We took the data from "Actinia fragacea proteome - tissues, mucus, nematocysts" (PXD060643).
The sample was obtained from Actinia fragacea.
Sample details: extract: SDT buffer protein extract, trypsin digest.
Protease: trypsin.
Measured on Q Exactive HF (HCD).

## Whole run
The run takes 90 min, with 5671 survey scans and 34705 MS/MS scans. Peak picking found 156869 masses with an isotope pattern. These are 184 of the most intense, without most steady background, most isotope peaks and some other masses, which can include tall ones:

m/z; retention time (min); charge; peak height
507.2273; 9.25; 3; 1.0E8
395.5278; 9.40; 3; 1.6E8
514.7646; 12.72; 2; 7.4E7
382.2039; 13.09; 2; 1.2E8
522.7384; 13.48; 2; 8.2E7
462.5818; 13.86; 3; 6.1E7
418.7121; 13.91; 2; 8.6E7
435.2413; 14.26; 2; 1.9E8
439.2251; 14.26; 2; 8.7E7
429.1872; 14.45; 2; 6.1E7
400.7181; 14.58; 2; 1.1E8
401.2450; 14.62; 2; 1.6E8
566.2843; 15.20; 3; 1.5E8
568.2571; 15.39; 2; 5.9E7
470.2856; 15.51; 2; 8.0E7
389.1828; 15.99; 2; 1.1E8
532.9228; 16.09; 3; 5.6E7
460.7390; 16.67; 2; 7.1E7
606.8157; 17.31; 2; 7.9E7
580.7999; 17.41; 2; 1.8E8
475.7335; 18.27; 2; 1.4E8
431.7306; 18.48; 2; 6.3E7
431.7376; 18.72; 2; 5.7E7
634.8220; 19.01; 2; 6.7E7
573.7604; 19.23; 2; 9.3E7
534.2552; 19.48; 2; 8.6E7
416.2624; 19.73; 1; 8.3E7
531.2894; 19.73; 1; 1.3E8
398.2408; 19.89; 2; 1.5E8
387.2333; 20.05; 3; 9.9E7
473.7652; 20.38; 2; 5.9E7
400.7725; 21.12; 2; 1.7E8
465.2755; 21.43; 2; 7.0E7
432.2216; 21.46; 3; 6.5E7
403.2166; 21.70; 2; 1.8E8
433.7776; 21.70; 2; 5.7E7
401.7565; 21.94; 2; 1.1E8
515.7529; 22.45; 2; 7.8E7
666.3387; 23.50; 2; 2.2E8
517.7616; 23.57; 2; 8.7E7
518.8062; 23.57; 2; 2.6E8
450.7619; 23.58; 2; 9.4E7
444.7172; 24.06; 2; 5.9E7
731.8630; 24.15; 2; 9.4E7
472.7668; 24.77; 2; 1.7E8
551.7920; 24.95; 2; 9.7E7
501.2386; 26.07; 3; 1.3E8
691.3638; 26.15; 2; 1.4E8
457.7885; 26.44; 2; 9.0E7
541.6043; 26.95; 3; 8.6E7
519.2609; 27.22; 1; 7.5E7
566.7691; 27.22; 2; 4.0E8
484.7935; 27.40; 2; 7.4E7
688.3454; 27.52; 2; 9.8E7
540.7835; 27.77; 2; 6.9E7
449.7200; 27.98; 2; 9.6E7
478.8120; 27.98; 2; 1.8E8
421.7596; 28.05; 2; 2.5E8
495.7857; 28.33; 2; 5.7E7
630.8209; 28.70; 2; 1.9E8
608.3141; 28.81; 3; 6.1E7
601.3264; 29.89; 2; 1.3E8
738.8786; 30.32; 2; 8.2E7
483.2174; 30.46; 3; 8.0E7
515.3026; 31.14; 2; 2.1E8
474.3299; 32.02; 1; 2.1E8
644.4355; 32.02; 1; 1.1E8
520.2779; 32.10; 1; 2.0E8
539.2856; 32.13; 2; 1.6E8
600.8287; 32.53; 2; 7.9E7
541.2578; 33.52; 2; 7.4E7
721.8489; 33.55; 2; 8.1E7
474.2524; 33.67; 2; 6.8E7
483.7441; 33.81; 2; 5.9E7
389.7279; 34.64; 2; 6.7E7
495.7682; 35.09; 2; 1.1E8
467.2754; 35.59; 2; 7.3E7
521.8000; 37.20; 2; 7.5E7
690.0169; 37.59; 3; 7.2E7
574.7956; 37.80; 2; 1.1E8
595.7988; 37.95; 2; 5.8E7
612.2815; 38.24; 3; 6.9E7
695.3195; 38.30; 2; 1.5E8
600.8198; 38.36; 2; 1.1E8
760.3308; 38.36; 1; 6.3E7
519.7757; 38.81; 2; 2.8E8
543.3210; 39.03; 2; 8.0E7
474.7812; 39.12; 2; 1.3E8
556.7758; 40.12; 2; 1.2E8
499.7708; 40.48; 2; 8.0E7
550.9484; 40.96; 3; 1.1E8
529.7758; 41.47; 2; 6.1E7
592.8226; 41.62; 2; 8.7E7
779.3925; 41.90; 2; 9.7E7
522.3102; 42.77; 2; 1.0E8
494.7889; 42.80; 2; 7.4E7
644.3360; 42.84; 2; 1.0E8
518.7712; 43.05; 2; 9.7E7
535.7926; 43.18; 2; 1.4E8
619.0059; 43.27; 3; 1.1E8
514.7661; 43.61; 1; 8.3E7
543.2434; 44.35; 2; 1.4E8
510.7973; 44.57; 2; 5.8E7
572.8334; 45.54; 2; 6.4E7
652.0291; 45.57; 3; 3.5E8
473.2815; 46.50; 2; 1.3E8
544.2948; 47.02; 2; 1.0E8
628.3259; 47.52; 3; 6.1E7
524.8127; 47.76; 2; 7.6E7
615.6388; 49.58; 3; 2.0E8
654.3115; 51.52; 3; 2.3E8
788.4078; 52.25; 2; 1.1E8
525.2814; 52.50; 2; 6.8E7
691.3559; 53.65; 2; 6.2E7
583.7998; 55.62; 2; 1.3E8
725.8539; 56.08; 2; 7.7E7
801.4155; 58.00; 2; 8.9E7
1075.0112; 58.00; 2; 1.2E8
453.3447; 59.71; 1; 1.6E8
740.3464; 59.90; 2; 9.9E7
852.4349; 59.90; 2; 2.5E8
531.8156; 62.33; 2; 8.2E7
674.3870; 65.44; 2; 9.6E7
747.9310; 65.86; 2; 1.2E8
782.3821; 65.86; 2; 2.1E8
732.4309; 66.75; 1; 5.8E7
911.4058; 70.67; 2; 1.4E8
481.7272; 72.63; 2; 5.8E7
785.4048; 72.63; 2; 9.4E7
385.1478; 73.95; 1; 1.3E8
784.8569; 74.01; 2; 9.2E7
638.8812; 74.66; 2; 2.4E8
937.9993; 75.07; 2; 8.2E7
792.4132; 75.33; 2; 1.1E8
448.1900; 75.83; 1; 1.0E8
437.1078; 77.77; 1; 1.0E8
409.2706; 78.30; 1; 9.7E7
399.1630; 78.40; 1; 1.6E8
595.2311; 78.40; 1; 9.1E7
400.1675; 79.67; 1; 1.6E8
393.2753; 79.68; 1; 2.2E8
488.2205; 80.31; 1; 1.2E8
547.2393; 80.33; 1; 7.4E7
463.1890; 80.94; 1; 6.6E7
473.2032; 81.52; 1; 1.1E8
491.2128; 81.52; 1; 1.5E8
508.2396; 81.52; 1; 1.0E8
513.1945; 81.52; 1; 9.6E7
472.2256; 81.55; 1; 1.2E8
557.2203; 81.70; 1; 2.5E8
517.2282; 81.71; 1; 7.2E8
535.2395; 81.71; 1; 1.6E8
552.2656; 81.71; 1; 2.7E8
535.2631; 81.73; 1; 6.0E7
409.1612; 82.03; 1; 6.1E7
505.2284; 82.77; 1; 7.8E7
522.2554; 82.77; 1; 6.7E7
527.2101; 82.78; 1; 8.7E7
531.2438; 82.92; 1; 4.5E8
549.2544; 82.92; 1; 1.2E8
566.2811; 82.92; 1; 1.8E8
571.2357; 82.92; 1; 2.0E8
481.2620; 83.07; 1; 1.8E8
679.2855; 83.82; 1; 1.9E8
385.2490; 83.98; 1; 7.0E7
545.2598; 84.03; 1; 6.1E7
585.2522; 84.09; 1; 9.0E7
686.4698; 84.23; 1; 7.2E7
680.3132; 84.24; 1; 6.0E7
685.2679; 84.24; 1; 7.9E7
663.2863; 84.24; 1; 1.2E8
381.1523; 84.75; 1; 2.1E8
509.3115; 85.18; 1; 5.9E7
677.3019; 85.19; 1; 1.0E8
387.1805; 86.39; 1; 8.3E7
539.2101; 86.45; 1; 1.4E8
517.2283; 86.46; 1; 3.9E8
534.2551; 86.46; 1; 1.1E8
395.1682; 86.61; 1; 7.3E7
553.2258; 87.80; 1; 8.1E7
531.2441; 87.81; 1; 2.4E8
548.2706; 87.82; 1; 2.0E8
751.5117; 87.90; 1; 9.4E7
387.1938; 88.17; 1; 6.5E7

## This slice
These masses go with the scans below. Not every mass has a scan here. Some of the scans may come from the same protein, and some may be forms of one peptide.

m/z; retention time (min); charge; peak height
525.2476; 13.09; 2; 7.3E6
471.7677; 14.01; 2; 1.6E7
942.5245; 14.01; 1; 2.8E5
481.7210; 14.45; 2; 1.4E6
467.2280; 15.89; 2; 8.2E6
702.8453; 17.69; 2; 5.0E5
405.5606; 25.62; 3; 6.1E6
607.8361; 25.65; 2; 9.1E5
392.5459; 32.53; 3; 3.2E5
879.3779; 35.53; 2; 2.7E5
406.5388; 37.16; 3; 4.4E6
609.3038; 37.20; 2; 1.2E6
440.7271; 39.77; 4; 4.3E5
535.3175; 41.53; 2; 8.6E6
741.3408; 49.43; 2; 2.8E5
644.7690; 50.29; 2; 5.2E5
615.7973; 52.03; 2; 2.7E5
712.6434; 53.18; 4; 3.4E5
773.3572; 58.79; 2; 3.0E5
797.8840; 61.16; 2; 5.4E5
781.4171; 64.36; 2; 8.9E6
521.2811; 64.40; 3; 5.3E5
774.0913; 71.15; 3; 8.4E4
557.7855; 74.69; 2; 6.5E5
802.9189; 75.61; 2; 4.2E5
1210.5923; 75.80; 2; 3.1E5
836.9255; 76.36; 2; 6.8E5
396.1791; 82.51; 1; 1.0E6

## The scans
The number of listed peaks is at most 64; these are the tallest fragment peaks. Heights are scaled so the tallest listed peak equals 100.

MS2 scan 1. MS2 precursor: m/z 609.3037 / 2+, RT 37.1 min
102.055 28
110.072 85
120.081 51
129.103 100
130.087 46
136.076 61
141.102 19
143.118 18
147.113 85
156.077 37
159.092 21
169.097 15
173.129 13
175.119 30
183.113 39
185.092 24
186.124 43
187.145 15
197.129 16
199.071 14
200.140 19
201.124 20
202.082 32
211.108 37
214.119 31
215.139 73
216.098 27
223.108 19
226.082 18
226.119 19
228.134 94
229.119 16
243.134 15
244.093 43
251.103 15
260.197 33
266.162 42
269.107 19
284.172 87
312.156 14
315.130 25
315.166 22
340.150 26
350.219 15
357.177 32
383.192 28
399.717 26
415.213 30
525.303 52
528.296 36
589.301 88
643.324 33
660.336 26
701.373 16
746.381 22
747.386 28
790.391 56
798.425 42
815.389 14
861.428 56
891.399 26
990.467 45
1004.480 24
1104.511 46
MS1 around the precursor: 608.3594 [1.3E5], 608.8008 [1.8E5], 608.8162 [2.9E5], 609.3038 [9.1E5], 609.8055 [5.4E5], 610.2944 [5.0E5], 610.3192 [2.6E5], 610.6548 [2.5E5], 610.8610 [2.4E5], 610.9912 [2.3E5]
Interpreted peaks: 147.113 y1 +K, 284.172 y2 +H, 415.213 y3 +M, 528.296 y4 +L, 643.324 y5 +D, 790.391 y6 +F, 861.428 y7 +A, 990.467 y8 +E, 1104.511 y9 +N, 228.134 b2 +IN, 357.177 b3 +E, 129.103 y1-H2O, 130.087 y1-NH3, 266.162 y2-H2O, 211.108 b2-NH3, 340.150 b3-NH3, 200.140 a2, 315.130 int NEA, 102.055 Imm-E, 110.072 Imm-H, 120.081 Imm-F
Putative IDs: {"INEAFDLMHK": 0.99}

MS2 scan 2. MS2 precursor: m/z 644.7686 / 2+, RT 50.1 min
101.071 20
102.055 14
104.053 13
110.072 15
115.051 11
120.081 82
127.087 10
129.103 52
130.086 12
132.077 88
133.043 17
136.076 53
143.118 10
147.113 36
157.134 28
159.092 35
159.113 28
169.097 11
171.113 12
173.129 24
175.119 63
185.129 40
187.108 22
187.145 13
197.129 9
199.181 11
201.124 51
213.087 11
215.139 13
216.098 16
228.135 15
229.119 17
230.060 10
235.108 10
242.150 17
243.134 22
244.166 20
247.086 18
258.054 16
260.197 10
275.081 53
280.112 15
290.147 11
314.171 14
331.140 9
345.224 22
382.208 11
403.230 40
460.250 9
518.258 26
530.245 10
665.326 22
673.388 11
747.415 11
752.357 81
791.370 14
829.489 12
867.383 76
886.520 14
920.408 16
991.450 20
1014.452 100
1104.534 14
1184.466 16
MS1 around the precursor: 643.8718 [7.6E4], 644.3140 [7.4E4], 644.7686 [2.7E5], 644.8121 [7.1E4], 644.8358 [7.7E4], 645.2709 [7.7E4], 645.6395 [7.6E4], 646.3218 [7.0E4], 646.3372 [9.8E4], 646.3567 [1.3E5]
Interpreted peaks: 175.119 y1 +R, 290.147 y2 +D, 403.230 y3 +L, 518.258 y4 +D, 665.326 y5 +F, 752.357 y6 +S, 867.383 y7 +D, 1014.452 y8 +F, 275.081 b2 +NC[Carbamidomethyl], 258.054 b2-NH3, 247.086 a2, 120.081 Imm-F, 133.043 Imm-C(cam)
Putative IDs: {"NC[Carbamidomethyl]FDSFDLDR": 0.99}

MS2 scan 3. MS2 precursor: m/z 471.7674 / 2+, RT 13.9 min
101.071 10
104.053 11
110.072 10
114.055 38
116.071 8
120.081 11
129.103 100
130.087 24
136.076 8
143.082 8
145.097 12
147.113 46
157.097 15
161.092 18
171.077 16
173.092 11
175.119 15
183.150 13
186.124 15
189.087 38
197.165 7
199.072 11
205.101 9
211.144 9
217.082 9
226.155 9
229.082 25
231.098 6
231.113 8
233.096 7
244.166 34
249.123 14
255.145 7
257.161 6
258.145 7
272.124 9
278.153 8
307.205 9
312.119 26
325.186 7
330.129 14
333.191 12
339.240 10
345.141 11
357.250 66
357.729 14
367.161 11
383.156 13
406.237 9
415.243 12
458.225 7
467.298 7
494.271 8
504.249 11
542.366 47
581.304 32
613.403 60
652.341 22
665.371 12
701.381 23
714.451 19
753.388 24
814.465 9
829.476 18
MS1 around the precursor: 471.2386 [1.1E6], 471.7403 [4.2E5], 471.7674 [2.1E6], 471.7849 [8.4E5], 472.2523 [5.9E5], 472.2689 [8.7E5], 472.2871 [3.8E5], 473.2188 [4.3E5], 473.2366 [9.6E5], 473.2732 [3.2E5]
Interpreted peaks: 147.113 y1 +K, 357.250 y3 +PI, 542.366 y5 +GK, 613.403 y6 +A, 307.205 y6++, 714.451 y7 +T, 357.729 y7++, 829.476 y8 +D, 415.243 y8++, 114.055 b1 +[Acetyl]-A, 229.082 b2 +D, 330.129 b3 +T, 129.103 y1-H2O, 130.087 y1-NH3, 339.240 y3-H2O, 406.237 y8-H2O++, 312.119 b3-H2O, 383.156 b4-H2O, 257.161 int AGK, 345.141 int DTAG
Putative IDs: {"[Acetyl]-ADTAGKPIK": 0.99}

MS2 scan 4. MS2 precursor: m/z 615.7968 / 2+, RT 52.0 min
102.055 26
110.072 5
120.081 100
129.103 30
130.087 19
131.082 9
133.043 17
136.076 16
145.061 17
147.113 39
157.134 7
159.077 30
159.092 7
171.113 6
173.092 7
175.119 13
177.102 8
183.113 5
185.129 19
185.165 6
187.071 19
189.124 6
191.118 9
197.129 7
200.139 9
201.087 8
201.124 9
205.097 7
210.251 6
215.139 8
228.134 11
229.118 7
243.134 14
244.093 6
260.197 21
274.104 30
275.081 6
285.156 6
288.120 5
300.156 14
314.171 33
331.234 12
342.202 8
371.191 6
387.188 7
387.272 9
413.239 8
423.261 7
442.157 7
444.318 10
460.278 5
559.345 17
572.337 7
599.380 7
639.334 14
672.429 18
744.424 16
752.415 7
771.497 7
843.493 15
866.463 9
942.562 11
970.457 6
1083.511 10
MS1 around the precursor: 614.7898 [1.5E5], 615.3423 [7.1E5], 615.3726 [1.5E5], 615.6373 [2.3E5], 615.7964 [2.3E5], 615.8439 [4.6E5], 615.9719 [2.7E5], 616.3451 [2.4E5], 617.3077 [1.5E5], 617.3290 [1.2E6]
Interpreted peaks: 147.113 y1 +K, 260.197 y2 +L, 423.261 y3 +Y, 639.334 y5 +SE, 752.415 y6 +L, 866.463 y7 +N, 1083.511 y9 +GC[Carbamidomethyl], 205.097 b2 +FG, 129.103 y1-H2O, 130.087 y1-NH3, 177.102 a2, 102.055 Imm-E, 120.081 Imm-F, 133.043 Imm-C(cam), 136.076 Imm-Y
Putative IDs: {"FGC[Carbamidomethyl]NLSEYLK": 0.99}

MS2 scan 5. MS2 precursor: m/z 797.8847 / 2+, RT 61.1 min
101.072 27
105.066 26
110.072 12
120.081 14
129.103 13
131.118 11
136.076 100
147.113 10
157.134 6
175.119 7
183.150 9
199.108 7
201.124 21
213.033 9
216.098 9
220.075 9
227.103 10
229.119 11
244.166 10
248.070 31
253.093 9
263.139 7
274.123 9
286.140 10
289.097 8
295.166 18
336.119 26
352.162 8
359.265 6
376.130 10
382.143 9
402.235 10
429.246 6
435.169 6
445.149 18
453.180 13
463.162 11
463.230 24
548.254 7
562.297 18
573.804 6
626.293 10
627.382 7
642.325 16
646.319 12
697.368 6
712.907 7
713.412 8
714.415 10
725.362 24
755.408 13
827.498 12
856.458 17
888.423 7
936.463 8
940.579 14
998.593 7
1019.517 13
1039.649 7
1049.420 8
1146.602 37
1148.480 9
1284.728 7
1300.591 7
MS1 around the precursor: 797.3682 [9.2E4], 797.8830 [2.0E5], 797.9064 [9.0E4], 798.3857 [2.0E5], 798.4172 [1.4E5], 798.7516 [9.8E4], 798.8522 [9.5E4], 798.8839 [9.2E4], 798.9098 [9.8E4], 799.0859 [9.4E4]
Interpreted peaks: 295.166 y2 +YI, 646.319 y5 +HDV, 856.458 y7 +PL, 1019.517 y8 +Y, 248.070 b2 +SC[Carbamidomethyl], 376.130 b3 +Q, 463.162 b4 +S, 1300.591 b11, 445.149 b4-H2O, 220.075 a2, 435.169 a4, 352.162 int HDV, 463.230 int PLHD, 562.297 int PLHDV, 725.362 int PLHDVY, 101.072 Imm-Q, 110.072 Imm-H, 136.076 Imm-Y
Putative IDs: {"SC[Carbamidomethyl]QSIYPLHDVYI": 0.99}

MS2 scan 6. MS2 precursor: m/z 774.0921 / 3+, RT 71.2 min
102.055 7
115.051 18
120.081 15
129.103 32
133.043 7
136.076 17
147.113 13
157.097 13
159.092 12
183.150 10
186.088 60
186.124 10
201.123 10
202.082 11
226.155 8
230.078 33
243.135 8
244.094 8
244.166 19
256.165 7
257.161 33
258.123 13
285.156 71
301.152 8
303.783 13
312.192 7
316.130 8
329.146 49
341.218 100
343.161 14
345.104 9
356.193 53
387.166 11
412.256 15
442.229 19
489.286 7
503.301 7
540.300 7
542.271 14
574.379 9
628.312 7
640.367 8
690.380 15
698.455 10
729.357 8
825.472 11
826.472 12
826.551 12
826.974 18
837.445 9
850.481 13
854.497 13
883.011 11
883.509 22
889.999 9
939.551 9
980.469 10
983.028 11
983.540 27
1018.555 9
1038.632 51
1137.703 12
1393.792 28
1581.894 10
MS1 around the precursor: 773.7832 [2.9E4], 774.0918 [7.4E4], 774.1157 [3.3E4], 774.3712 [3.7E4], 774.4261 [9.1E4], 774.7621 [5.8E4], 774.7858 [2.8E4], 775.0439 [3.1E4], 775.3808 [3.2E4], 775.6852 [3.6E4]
Interpreted peaks: 147.113 y1 +K, 244.166 y2 +P, 341.218 y3 +P, 412.256 y4 +A, 256.165 y5++ +V, 640.367 y6 +E, 854.497 y8 +TI, 983.540 y9 +E, 1393.792 y13, 825.472 y16++ +AGK, 889.999 y17++ +E, 1018.555 y19++ +AW, 115.051 b1 +[Carbamyl]-A, 186.088 b2 +A, 285.156 b3 +V, 356.193 b4 +A, 542.271 b5 +W, 129.103 y1-H2O, 226.155 y2-H2O, 257.161 a3, 186.124 int GK, 201.123 int TV, 243.135 int IE, 258.123 int AW, 312.192 int PLT, 316.130 int WE, 387.166 int AWE, 540.300 int PLTVE, 102.055 Imm-E, 159.092 Imm-W
Putative IDs: {"[Carbamyl]-AAVAWEAGKPLTVETIEVAPPK": 0.90}

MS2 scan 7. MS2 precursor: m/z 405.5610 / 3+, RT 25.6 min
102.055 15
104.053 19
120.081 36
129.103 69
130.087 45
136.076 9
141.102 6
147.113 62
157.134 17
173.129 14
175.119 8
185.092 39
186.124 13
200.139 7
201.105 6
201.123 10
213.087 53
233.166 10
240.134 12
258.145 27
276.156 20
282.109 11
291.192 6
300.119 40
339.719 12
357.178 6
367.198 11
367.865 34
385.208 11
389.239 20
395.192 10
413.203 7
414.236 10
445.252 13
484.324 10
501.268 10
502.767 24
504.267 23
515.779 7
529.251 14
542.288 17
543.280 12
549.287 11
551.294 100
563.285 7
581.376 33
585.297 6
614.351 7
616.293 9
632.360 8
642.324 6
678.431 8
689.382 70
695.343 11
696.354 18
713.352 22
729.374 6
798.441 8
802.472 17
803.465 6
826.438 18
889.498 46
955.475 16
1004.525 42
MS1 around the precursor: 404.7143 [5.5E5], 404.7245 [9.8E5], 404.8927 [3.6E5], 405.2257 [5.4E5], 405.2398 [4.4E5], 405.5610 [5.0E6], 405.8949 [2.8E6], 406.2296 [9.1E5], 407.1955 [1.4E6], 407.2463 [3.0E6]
Interpreted peaks: 147.113 y1 +K, 276.156 y2 +E, 389.239 y3 +I, 504.267 y4 +D, 632.360 y5 +K, 689.382 y6 +G, 802.472 y7 +I, 889.498 y8 +S, 445.252 y8++, 1004.525 y9 +D, 502.767 y9++, 551.294 y10++ +P, 367.865 y10+++, 413.203 b4, 826.438 b8, 129.103 y1-H2O, 130.087 y1-NH3, 258.145 y2-H2O, 614.351 y5-H2O, 542.288 y10-H2O++, 395.192 b4-H2O, 385.208 a4, 798.441 a8, 173.129 int SI-CO, 185.092 int PD-CO, 186.124 int GK, 201.123 int SI, 213.087 int PD, 282.109 int PDS-H2O, 300.119 int PDS, 414.236 int IGKD, 102.055 Imm-E
Putative IDs: {"IPDSIGKDIEK": 0.99}

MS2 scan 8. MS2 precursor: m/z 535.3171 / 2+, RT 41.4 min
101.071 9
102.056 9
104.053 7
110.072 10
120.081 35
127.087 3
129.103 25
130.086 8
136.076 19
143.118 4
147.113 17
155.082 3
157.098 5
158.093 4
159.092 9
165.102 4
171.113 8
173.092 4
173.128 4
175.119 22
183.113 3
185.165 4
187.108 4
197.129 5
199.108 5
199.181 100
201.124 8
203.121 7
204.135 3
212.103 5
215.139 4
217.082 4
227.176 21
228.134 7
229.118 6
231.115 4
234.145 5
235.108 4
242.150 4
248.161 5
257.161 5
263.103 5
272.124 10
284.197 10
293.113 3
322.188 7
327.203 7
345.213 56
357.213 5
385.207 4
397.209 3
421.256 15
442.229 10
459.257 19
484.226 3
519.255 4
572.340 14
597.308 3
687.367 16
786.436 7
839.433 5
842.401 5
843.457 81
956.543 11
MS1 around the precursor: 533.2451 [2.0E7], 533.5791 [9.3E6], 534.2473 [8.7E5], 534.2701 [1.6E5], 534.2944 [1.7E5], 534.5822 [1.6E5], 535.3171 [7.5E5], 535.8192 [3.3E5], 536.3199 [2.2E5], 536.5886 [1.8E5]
Interpreted peaks: 147.113 y1 +K, 248.161 y2 +T, 345.213 y3 +P, 459.257 y4 +N, 572.340 y5 +I, 687.367 y6 +D, 786.436 y7 +V, 843.457 y8 +G, 956.543 y9 +I, 227.176 b2 +II, 284.197 b3 +G, 129.103 y1-H2O, 130.086 y1-NH3, 327.203 y3-H2O, 442.229 y4-NH3, 385.207 y7-NH3++, 199.181 a2, 143.118 int IG-CO, 157.098 int GV, 171.113 int IG, 199.108 int PT, 201.124 int DI-CO, 212.103 int NP, 228.134 int IN, 229.118 int DI, 272.124 int GVD
Putative IDs: {"IIGVDINPTK": 0.99}

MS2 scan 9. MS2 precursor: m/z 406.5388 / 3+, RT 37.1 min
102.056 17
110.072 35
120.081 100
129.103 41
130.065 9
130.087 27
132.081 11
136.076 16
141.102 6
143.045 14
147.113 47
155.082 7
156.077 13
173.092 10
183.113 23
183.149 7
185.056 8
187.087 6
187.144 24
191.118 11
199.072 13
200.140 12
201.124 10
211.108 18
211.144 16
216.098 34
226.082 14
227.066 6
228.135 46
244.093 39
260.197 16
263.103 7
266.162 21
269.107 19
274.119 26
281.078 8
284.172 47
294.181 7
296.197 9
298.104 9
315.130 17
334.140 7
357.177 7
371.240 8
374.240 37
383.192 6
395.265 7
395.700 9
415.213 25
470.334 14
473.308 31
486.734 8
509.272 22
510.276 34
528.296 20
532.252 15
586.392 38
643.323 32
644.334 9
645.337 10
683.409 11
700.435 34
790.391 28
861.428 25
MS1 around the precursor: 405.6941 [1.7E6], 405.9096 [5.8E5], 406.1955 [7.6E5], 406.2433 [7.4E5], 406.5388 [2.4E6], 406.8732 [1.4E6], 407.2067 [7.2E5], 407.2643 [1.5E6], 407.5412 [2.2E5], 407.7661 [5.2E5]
The same neutral mass as scan 1, in a different charge state and at about the same time. The peaks in common include that scan's b3, y1, y2, y3, y4, y5, y6 and y7.
Interpreted peaks: 147.113 y1 +K, 284.172 y2 +H, 415.213 y3 +M, 528.296 y4 +L, 643.323 y5 +D, 790.391 y6 +F, 395.700 y6++, 861.428 y7 +A, 228.135 b2 +IN, 357.177 b3 +E, 129.103 y1-H2O, 130.087 y1-NH3, 266.162 y2-H2O, 486.734 y8-H2O++, 211.108 b2-NH3, 200.140 a2, 315.130 int NEA, 334.140 int AFD, 102.056 Imm-E, 110.072 Imm-H, 120.081 Imm-F
Putative IDs: {"INEAFDLMHK": 0.99}

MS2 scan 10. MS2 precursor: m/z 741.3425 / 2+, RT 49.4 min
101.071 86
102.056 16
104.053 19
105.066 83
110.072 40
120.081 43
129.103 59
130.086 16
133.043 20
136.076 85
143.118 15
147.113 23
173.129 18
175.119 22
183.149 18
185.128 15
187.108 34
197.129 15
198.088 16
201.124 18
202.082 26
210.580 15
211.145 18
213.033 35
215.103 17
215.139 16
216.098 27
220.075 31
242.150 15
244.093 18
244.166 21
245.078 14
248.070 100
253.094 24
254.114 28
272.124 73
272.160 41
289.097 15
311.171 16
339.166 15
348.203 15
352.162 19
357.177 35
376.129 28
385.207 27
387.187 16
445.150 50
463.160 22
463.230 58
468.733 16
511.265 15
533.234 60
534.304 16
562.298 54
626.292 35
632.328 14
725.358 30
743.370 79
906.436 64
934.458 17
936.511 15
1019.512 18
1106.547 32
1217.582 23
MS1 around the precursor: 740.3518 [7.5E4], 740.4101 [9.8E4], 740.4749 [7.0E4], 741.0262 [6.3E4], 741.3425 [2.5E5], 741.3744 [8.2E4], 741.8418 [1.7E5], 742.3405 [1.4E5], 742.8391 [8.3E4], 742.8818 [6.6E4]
Compared with scan 5, the neutral mass is about 113.08 Da lighter. Recurring here: scan 5's b2, b3 and b4. Shifted by that mass: scan 5's y5 to 533.234 (y4 here), y7 to 743.370 (y6 here), y8 to 906.436 (y7 here).
Interpreted peaks: 533.234 y4, 743.370 y6 +PL, 906.436 y7 +Y, 1019.512 y8 +I, 1106.547 y9 +S, 248.070 b2 +SC[Carbamidomethyl], 376.129 b3 +Q, 463.160 b4 +S, 725.358 y6-H2O, 1217.582 y10-NH3, 445.150 b4-H2O, 220.075 a2, 348.203 int PLH, 352.162 int HDV, 463.230 int PLHD, 511.265 int YPLH, 562.298 int PLHDV, 101.071 Imm-Q, 110.072 Imm-H, 133.043 Imm-C(cam), 136.076 Imm-Y
Putative IDs: {"SC[Carbamidomethyl]QSIYPLHDVY": 0.99}

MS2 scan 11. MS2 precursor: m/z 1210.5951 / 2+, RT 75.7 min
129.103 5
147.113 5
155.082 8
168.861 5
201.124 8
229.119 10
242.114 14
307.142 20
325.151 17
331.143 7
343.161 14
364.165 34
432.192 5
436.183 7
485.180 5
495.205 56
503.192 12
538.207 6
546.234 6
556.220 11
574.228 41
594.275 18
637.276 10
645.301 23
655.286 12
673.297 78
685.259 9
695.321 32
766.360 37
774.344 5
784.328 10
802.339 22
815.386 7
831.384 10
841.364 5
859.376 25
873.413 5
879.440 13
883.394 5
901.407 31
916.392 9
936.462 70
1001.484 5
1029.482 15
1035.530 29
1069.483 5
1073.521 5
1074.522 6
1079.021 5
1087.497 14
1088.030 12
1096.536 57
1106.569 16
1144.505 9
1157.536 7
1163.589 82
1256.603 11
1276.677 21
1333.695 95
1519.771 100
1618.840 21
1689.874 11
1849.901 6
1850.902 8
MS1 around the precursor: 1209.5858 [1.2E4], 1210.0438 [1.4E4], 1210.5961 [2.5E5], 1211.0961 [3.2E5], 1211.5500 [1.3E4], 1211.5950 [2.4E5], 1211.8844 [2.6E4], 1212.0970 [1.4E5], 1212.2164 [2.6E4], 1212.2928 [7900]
Interpreted peaks: 147.113 y1 +K, 307.142 y2 +C[Carbamidomethyl], 364.165 y3 +G, 495.205 y4 +M, 594.275 y5 +V, 695.321 y6 +T, 766.360 y7 +A, 879.440 y8 +L, 936.462 y9 +G, 1035.530 y10 +V, 1106.569 y11 +A, 1163.589 y12 +G, 1276.677 y13 +L, 1333.695 y14 +G, 1519.771 y15 +W, 1618.840 y16 +V, 1689.874 y17 +A, 1849.901 y18 +C[Carbamidomethyl], 1096.536 y22++, 229.119 b2 +VE, 802.339 b8, 901.407 b9 +V, 1087.497 b10 +W, 1144.505 b11 +G, 129.103 y1-H2O, 1088.030 y22-NH3++, 784.328 b8-H2O, 883.394 b9-H2O, 1069.483 b10-H2O, 201.124 a2, 774.344 a8, 873.413 a9, 155.082 int PG, 242.114 int PGS, 331.143 int C[Carbamidomethyl]AV, 343.161 int PGST, 432.192 int TC[Carbamidomethyl]AV, 503.192 int PGSTC[Carbamidomethyl], 574.228 int PGSTC[Carbamidomethyl]A, 1850.902 y18 M+1
Putative IDs: {"VEPGSTC[Carbamidomethyl]AVWGLGAVGLATVMGC[Carbamidomethyl]K": 0.99}

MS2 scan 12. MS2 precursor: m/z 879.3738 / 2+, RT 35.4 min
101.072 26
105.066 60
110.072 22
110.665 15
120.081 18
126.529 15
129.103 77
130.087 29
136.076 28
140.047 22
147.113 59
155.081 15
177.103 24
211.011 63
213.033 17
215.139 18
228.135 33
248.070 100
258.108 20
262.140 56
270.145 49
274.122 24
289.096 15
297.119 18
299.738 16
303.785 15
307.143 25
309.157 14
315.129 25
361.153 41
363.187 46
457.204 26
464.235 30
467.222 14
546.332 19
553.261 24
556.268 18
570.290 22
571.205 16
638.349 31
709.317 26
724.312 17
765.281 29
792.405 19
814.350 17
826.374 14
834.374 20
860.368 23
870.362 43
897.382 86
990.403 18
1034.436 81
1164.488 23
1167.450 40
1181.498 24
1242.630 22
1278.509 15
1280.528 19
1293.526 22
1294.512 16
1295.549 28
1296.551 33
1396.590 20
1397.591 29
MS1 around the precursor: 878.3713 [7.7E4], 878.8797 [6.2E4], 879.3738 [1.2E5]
Interpreted peaks: 147.113 y1 +K, 262.140 y2 +D, 363.187 y3 +T, 464.235 y4 +T, 709.317 y6 +NM, 897.382 y8 +GM, 1034.436 y9 +H, 1181.498 y10 +F, 1295.549 y11 +N, 1396.590 y12 +T, 248.070 b2 +SC[Carbamidomethyl], 361.153 b3 +L, 860.368 b7, 1293.526 b11, 129.103 y1-H2O, 130.087 y1-NH3, 1164.488 y10-NH3, 1278.509 y11-NH3, 870.362 p-NH3++, 215.139 int LT, 274.122 int C[Carbamidomethyl]L, 110.072 Imm-H, 120.081 Imm-F, 1296.551 y11 M+1, 1397.591 y12 M+1
Putative IDs: {"SC[Carbamidomethyl]LTNFHGMNMTTDK as its M+1 isotope": 0.85}

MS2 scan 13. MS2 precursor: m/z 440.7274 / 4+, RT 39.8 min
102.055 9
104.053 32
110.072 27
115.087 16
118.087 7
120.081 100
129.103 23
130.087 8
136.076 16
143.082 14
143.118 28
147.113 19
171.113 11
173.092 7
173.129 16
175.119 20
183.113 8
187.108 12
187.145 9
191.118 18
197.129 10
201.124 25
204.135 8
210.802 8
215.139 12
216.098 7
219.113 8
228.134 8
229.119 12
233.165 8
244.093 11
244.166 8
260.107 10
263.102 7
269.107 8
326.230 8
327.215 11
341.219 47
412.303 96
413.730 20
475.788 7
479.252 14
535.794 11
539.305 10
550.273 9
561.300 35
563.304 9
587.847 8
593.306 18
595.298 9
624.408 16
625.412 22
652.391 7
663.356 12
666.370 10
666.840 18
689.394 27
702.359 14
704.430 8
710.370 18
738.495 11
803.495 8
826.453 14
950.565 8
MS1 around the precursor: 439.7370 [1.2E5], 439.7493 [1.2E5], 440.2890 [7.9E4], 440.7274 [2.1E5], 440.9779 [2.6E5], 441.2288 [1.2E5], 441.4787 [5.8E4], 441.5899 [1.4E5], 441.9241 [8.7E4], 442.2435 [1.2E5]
Compared with scan 9, the neutral mass is about 542.29 Da heavier. Recurring here: that scan's b2. Moved by the same mass, divided by the ion's charge: scan 9's y1 to 689.394 (y6 here), y2 to 826.453 (y7 here), y6++ to 666.840 (y11++ here).
Interpreted peaks: 175.119 y1 +R, 561.300 y5, 689.394 y6 +K, 826.453 y7 +H, 413.730 y7++, 479.252 y8++ +M, 535.794 y9++ +L, 593.306 y10++ +D, 666.840 y11++ +F, 702.359 y12++ +A, 228.134 b2 +IN, 102.055 Imm-E, 104.053 Imm-M, 110.072 Imm-H, 120.081 Imm-F
Putative IDs: {"INEAFDLMHKGESIR": 0.99}

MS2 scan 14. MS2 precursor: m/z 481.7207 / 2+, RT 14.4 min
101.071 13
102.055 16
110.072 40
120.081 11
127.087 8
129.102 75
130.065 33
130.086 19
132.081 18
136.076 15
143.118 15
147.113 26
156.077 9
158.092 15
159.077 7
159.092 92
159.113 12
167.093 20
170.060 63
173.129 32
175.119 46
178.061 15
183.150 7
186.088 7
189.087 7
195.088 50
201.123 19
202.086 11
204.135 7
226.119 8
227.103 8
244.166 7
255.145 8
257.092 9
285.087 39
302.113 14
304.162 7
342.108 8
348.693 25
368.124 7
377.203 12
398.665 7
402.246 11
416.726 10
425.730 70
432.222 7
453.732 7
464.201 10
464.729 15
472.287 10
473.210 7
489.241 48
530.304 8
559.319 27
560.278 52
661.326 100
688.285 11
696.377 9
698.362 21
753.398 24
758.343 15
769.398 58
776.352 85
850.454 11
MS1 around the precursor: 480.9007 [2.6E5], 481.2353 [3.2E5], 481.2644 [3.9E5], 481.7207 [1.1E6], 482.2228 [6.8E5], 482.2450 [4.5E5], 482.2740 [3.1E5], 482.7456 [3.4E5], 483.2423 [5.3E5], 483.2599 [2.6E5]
Interpreted peaks: 175.119 y1 +R, 304.162 y2 +E, 432.222 y3 +Q, 489.241 y4 +G, 560.278 y5 +A, 661.326 y6 +T, 776.352 y7 +D, 302.113 b2 +WD, 158.092 y1-NH3, 758.343 y7-H2O, 473.210 p-NH3++, 101.071 Imm-Q, 102.055 Imm-E, 159.092 Imm-W
Putative IDs: {"WDTAGQER": 0.99}

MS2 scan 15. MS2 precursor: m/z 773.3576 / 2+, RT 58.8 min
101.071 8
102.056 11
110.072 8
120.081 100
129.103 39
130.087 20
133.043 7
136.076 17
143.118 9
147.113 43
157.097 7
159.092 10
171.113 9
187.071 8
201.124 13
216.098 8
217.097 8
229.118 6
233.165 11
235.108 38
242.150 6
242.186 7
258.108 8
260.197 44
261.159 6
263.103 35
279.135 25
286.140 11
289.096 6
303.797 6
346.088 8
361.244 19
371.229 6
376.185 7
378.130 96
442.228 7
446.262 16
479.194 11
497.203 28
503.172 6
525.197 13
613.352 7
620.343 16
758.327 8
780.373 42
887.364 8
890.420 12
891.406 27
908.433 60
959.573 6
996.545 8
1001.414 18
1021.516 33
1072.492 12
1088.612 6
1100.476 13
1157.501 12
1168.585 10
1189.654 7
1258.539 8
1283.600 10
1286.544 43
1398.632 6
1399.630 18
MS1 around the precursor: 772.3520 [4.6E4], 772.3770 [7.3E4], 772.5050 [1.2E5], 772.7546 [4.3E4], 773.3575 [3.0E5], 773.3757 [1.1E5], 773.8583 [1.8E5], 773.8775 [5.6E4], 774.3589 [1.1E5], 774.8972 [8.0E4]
Interpreted peaks: 147.113 y1 +K, 260.197 y2 +L, 361.244 y3 +T, 620.343 y5 +C[Carbamidomethyl]V, 780.373 y6 +C[Carbamidomethyl], 908.433 y7 +Q, 1021.516 y8 +I, 1168.585 y9 +F, 1283.600 y10 +D, 1398.632 y11 +D, 263.103 b2 +FD, 378.130 b3 +D, 525.197 b4 +F, 129.103 y1-H2O, 130.087 y1-NH3, 242.186 y2-H2O, 890.420 y7-H2O, 891.406 y7-NH3, 235.108 a2, 497.203 a4, 201.124 int VT, 233.165 int FI-CO, 242.150 int IQ, 261.159 int FI, 289.096 int QC[Carbamidomethyl], 376.185 int DFI, 101.071 Imm-Q, 120.081 Imm-F, 133.043 Imm-C(cam)
Putative IDs: {"FDDFIQC[Carbamidomethyl]C[Carbamidomethyl]VTLK": 0.99}

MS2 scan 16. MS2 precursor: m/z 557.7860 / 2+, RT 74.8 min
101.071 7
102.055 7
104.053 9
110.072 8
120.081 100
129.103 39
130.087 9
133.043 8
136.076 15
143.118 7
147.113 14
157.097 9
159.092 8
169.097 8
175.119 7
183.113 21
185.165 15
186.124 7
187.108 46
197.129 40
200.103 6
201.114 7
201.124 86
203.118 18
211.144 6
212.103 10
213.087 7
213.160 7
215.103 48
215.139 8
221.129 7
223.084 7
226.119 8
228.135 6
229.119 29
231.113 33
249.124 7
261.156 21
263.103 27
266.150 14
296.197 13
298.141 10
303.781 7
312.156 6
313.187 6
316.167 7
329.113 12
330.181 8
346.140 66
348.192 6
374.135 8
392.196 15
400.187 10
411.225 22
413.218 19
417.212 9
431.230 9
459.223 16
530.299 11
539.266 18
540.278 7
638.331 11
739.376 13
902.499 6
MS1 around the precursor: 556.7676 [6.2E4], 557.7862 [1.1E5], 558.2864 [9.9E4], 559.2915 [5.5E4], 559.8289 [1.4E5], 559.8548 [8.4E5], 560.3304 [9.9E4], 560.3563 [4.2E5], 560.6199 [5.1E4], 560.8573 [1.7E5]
Interpreted peaks: 147.113 y1 +K, 261.156 y2 +N, 392.196 y3 +M, 539.266 y4 +F, 638.331 y5 +V, 739.376 y6 +T, 229.119 b2 +DL, 129.103 y1-H2O, 130.087 y1-NH3, 459.223 b4-H2O, 201.124 a2, 348.192 a3, 104.053 Imm-M, 120.081 Imm-F
Putative IDs: {"DLFTVFMNK": 0.99}

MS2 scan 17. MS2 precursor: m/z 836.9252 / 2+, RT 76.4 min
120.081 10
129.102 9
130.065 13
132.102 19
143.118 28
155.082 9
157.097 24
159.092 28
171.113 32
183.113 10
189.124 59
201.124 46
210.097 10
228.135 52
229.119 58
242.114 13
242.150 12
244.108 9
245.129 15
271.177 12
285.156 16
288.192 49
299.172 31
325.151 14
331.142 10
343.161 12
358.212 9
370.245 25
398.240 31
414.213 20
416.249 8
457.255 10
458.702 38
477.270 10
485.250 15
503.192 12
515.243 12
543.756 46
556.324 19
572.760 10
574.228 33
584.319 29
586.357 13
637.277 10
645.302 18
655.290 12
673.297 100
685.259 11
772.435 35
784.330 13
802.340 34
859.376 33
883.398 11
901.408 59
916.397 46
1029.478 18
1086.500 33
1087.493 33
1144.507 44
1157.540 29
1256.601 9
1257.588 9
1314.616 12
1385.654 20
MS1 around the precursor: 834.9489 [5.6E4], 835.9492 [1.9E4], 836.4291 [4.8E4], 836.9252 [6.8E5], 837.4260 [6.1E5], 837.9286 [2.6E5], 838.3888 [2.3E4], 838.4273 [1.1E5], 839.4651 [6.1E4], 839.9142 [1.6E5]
Compared with scan 11, the neutral mass is about 747.34 Da lighter. Recurring here: that scan's b2, b8, b9, b10 and b11. Shifted by that mass: scan 11's y8 to 132.102 (y1 here), y9 to 189.124 (y2 here), y10 to 288.192 (y3 here), y12 to 416.249 (y5 here), y14 to 586.357 (y7 here).
Interpreted peaks: 132.102 y1 +L, 189.124 y2 +G, 288.192 y3 +V, 416.249 y5 +GA, 586.357 y7 +GL, 772.435 y8 +W, 229.119 b2 +VE, 802.340 b8, 901.408 b9 +V, 1087.493 b10 +W, 1144.507 b11 +G, 1257.588 b12 +L, 1314.616 b13 +G, 1385.654 b14 +A, 171.113 y2-H2O, 784.330 b8-H2O, 883.398 b9-H2O, 201.124 a2, 228.135 int GLG, 242.114 int PGS, 242.150 int LGA, 285.156 int GAVG, 299.172 int GLGA, 331.142 int C[Carbamidomethyl]AV, 343.161 int PGST, 414.213 int AVWG, 503.192 int PGSTC[Carbamidomethyl], 574.228 int PGSTC[Carbamidomethyl]A, 159.092 Imm-W
Putative IDs: {"VEPGSTC[Carbamidomethyl]AVWGLGAVGL": 0.99}

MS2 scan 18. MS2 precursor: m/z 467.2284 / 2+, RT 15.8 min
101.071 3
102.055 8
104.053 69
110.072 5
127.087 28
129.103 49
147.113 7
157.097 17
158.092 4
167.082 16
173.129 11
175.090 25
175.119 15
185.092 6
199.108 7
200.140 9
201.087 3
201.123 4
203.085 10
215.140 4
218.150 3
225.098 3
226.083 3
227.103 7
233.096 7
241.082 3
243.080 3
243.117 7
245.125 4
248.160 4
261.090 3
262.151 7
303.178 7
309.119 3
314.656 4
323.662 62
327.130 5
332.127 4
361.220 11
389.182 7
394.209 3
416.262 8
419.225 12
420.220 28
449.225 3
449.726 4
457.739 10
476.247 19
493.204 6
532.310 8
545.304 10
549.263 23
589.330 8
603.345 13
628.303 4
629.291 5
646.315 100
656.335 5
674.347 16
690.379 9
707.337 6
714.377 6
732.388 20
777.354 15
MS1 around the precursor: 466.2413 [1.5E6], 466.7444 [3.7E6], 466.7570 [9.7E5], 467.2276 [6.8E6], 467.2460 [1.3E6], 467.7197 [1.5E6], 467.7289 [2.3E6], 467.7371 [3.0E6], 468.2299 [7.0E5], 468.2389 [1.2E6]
Interpreted peaks: 175.119 y1 +R, 262.151 y2 +S, 420.220 y4 +GT, 549.263 y5 +E, 646.315 y6 +P, 323.662 y6++, 777.354 y7 +M, 389.182 y7++, 157.097 b2 +GV, 158.092 y1-NH3, 245.125 y2-NH3, 628.303 y6-H2O, 629.291 y6-NH3, 314.656 y6-H2O++, 129.103 a2, 199.108 int PE-CO, 227.103 int PE, 102.055 Imm-E, 104.053 Imm-M
Putative IDs: {"GVMPEGTSR": 0.99}

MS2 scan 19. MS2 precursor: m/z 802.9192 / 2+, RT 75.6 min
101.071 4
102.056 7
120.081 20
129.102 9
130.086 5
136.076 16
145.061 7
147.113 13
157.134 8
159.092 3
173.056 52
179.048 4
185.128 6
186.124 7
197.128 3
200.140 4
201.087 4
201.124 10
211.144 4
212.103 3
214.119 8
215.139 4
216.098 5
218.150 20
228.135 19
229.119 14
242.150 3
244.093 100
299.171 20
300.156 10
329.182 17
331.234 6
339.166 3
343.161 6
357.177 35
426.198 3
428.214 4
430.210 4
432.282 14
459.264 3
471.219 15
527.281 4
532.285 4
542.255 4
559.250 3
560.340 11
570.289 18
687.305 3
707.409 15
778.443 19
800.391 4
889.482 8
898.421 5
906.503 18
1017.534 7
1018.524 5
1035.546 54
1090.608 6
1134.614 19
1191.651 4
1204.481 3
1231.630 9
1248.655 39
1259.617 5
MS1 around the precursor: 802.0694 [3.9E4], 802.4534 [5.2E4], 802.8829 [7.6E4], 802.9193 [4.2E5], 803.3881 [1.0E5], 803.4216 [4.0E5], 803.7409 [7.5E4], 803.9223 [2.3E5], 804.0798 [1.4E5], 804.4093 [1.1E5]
Interpreted peaks: 147.113 y1 +K, 218.150 y2 +A, 331.234 y3 +I, 432.282 y4 +T, 560.340 y5 +Q, 707.409 y6 +F, 778.443 y7 +A, 906.503 y8 +Q, 1035.546 y9 +E, 1134.614 y10 +V, 1248.655 y11 +N, 173.056 b1 +[Carbamyl]-E, 244.093 b2 +A, 357.177 b3 +I, 471.219 b4 +N, 570.289 b5 +V, 898.421 b8 +EQA, 129.102 y1-H2O, 130.086 y1-NH3, 200.140 y2-H2O, 201.124 y2-NH3, 889.482 y8-NH3, 1017.534 y9-H2O, 1018.524 y9-NH3, 1231.630 y11-NH3, 339.166 b3-H2O, 145.061 a1, 216.098 a2, 329.182 a3, 157.134 int AI-CO, 185.128 int AI, 186.124 int NV-CO, 197.128 int TI-H2O, 214.119 int NV, 215.139 int TI, 228.135 int IN, 229.119 int VE, 299.171 int AIN, 343.161 int NVE, 428.214 int VEQA, 101.071 Imm-Q, 102.056 Imm-E, 120.081 Imm-F
Putative IDs: {"[Carbamyl]-EAINVEQAFQTIAK": 0.90}

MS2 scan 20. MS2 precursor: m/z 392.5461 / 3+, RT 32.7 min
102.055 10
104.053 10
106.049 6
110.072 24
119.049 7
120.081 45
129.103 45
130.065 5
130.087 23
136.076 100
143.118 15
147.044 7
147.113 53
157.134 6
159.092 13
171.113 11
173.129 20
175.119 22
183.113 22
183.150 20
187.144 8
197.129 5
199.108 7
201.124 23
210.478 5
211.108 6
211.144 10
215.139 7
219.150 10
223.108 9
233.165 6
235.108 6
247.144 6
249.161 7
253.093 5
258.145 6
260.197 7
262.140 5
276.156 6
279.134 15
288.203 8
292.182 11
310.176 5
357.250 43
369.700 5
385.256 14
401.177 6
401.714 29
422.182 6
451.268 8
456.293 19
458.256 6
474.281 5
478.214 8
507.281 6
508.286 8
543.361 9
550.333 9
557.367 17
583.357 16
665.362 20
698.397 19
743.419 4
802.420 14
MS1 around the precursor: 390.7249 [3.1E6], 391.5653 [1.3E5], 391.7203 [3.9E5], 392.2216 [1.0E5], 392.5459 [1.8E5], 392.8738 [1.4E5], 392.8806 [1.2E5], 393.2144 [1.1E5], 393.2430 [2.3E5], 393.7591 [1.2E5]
Interpreted peaks: 175.119 y1 +R, 288.203 y2 +I, 451.268 y3 +Y, 550.333 y4 +V, 665.362 y5 +D, 802.420 y6 +H, 401.714 y6++, 458.256 y7++ +L, 110.072 Imm-H, 136.076 Imm-Y
Putative IDs: {"YPLHDVYIR": 0.99}

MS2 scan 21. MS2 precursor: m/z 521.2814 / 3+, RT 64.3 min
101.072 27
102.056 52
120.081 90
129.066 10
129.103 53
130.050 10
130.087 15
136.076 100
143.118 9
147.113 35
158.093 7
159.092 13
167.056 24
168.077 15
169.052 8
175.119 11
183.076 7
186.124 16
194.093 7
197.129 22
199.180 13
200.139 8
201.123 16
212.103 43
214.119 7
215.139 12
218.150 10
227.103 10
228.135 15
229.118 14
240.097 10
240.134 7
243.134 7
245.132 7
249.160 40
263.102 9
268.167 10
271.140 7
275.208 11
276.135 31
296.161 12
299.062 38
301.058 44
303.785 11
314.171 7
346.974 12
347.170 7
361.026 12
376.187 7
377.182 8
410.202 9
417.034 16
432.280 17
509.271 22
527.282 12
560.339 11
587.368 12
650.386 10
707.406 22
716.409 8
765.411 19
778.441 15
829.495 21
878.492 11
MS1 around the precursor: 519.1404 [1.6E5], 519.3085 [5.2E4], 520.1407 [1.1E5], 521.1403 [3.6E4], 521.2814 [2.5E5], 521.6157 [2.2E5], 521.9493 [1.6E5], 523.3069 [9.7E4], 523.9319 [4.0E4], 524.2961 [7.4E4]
Against scan 19, the neutral mass is about 43.00 Da lighter. Recurring here: that scan's y1, y2, y4, y5, y6 and y7. Shifted by that mass: that scan's b3 to 314.171, b5 to 527.282.
Interpreted peaks: 147.113 y1 +K, 218.150 y2 +A, 432.280 y4 +TI, 560.339 y5 +Q, 707.406 y6 +F, 778.441 y7 +A, 314.171 b3 +EAI, 527.282 b5 +NV, 129.103 y1-H2O, 130.087 y1-NH3, 200.139 y2-H2O, 201.123 y2-NH3, 183.076 b2-H2O, 296.161 b3-H2O, 410.202 b4-H2O, 509.271 b5-H2O, 102.056 a1, 347.170 int QAF, 377.182 int FQT, 101.072 Imm-Q, 120.081 Imm-F
Putative IDs: {"EAINVEQAFQTIAK": 0.99}

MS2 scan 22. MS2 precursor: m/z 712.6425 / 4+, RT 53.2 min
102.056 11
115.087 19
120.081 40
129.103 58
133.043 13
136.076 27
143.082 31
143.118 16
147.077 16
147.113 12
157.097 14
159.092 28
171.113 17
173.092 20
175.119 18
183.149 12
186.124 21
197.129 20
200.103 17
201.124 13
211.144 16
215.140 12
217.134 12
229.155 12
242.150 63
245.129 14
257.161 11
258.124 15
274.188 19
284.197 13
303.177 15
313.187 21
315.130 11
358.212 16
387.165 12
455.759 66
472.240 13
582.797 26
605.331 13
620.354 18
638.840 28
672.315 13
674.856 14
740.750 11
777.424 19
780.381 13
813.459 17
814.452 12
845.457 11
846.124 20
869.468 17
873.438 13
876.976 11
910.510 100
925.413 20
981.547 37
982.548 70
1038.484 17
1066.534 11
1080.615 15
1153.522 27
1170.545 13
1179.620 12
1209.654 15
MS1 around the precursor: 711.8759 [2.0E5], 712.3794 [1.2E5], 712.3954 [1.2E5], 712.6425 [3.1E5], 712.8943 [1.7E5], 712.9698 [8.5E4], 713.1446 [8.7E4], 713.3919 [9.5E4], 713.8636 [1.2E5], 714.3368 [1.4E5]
Interpreted peaks: 175.119 y1 +R, 274.188 y2 +V, 813.459 y7, 910.510 y8 +P, 455.759 y8++, 981.547 y9 +A, 1080.615 y10 +V, 1209.654 y11 +E, 605.331 y11++, 876.976 y16++, 845.457 y23+++, 143.082 b2 +AA, 242.150 b3 +V, 313.187 b4 +A, 777.424 b23+++, 257.161 y2-NH3, 115.087 a2, 315.130 int ANE, 387.165 int AWE, 102.056 Imm-E, 159.092 Imm-W, 982.548 y9 M+1
Putative IDs: {"AAVAWEAGKPLTVETIEVAPPKANEVR as its M+1 isotope": 0.90}

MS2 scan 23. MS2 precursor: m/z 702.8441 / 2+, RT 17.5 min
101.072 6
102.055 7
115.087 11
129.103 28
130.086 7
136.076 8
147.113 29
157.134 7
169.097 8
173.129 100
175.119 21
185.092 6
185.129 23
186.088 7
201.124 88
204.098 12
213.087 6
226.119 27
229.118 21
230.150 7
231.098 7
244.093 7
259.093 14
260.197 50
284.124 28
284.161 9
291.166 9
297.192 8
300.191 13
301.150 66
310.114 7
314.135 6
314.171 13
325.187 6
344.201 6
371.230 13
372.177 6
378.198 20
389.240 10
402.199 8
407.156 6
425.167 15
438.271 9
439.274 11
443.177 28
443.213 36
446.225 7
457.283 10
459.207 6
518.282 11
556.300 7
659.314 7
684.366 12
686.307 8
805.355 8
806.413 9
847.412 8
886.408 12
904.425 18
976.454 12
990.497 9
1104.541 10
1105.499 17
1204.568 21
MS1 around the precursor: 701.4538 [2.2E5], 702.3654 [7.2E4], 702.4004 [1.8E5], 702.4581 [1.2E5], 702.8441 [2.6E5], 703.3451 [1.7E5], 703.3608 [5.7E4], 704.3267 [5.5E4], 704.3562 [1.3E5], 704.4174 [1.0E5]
Interpreted peaks: 204.098 y2 +QG, 301.150 y3 +P, 402.199 y4 +T, 847.412 y8, 976.454 y9 +E, 1105.499 y10 +E, 1204.568 y11 +V, 201.124 b2 +TV, 300.191 b3 +V, 659.314 b6 +EET, 1104.541 b10, 186.088 y2-H2O, 284.124 y3-NH3, 173.129 a2, 446.225 int ETKS, 459.207 int VEET, 101.072 Imm-Q, 102.055 Imm-E
Putative IDs: {"TVVEETKSETPQG": 0.99}

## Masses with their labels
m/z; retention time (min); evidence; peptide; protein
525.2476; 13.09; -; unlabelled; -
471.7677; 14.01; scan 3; [Acetyl]-ADTAGKPIK; S-(hydroxymethyl)glutathione dehydrogenase (A0A6P8HDZ0)
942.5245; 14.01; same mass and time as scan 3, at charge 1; [Acetyl]-ADTAGKPIK; S-(hydroxymethyl)glutathione dehydrogenase (A0A6P8HDZ0)
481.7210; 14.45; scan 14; WDTAGQER; Ras-related protein Rab-7a (A0A6P8IIF8)
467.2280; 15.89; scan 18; GVMPEGTSR; S-(hydroxymethyl)glutathione dehydrogenase (A0A6P8HDZ0)
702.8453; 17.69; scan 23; TVVEETKSETPQG; Glutamic acid-rich protein-like (A0A6P8HPD5)
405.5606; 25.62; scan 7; IPDSIGKDIEK; Small ribosomal subunit protein eS1 (A0A6P8H362)
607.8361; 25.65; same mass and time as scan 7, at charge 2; IPDSIGKDIEK; Small ribosomal subunit protein eS1 (A0A6P8H362)
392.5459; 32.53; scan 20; YPLHDVYIR; Small ribosomal subunit protein eS1 (A0A6P8H362)
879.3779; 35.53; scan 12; SC[Carbamidomethyl]LTNFHGMNMTTDK as its M+1 isotope; Small ribosomal subunit protein eS1 (A0A6P8H362)
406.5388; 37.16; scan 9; INEAFDLMHK; S-(hydroxymethyl)glutathione dehydrogenase (A0A6P8HDZ0)
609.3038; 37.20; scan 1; INEAFDLMHK; S-(hydroxymethyl)glutathione dehydrogenase (A0A6P8HDZ0)
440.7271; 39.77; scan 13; INEAFDLMHKGESIR; S-(hydroxymethyl)glutathione dehydrogenase (A0A6P8HDZ0)
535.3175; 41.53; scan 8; IIGVDINPTK; S-(hydroxymethyl)glutathione dehydrogenase (A0A6P8HDZ0)
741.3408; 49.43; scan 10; SC[Carbamidomethyl]QSIYPLHDVY; Small ribosomal subunit protein eS1 (A0A6P8H362)
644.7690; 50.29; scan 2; NC[Carbamidomethyl]FDSFDLDR; Peflin (A0A6P8I7V8)
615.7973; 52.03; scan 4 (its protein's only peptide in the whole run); FGC[Carbamidomethyl]NLSEYLK; SLIT-ROBO Rho GTPase-activating protein 1-like (A0A6P8IB07) (rests on one peptide)
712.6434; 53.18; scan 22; AAVAWEAGKPLTVETIEVAPPKANEVR as its M+1 isotope; S-(hydroxymethyl)glutathione dehydrogenase (A0A6P8HDZ0)
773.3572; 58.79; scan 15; FDDFIQC[Carbamidomethyl]C[Carbamidomethyl]VTLK; Peflin (A0A6P8I7V8)
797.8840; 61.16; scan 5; SC[Carbamidomethyl]QSIYPLHDVYI; Small ribosomal subunit protein eS1 (A0A6P8H362)
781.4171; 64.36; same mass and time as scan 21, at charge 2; EAINVEQAFQTIAK; Ras-related protein Rab-7a (A0A6P8IIF8)
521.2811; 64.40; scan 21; EAINVEQAFQTIAK; Ras-related protein Rab-7a (A0A6P8IIF8)
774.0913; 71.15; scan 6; [Carbamyl]-AAVAWEAGKPLTVETIEVAPPK; S-(hydroxymethyl)glutathione dehydrogenase (A0A6P8HDZ0)
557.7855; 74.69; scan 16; DLFTVFMNK; Uncharacterized protein LOC116290940 isoform X2 (A0A6P8HMQ2)
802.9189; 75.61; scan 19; [Carbamyl]-EAINVEQAFQTIAK; Ras-related protein Rab-7a (A0A6P8IIF8)
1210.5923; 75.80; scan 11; VEPGSTC[Carbamidomethyl]AVWGLGAVGLATVMGC[Carbamidomethyl]K; S-(hydroxymethyl)glutathione dehydrogenase (A0A6P8HDZ0)
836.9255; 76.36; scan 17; VEPGSTC[Carbamidomethyl]AVWGLGAVGL; S-(hydroxymethyl)glutathione dehydrogenase (A0A6P8HDZ0)
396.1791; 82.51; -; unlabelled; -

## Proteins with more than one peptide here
- Scans 1, 3, 6, 8, 9, 11, 13, 17, 18 and 22: 9 peptides of S-(hydroxymethyl)glutathione dehydrogenase (LOC116288230, A0A6P8HDZ0, Actinia tenebrosa). These scans cover residues 2-10, 13-39, 124-132, 192-215, 222-231 and 358-372 of its 377 residues.
- Scans 2 and 15: 2 peptides of Peflin (LOC116298906, A0A6P8I7V8, Actinia tenebrosa). These scans cover residues 134-143 and 185-196 of its 232 residues.
- Scans 5, 7, 10, 12 and 20: 5 peptides of Small ribosomal subunit protein eS1 (LOC116287354, A0A6P8H362, Actinia tenebrosa). These scans cover residues 94-108 and 188-212 of its 261 residues.
- Scans 14, 19 and 21: 2 peptides of Ras-related protein Rab-7a (LOC116301417, A0A6P8IIF8, Actinia tenebrosa). These scans cover residues 62-69 and 158-171 of its 205 residues.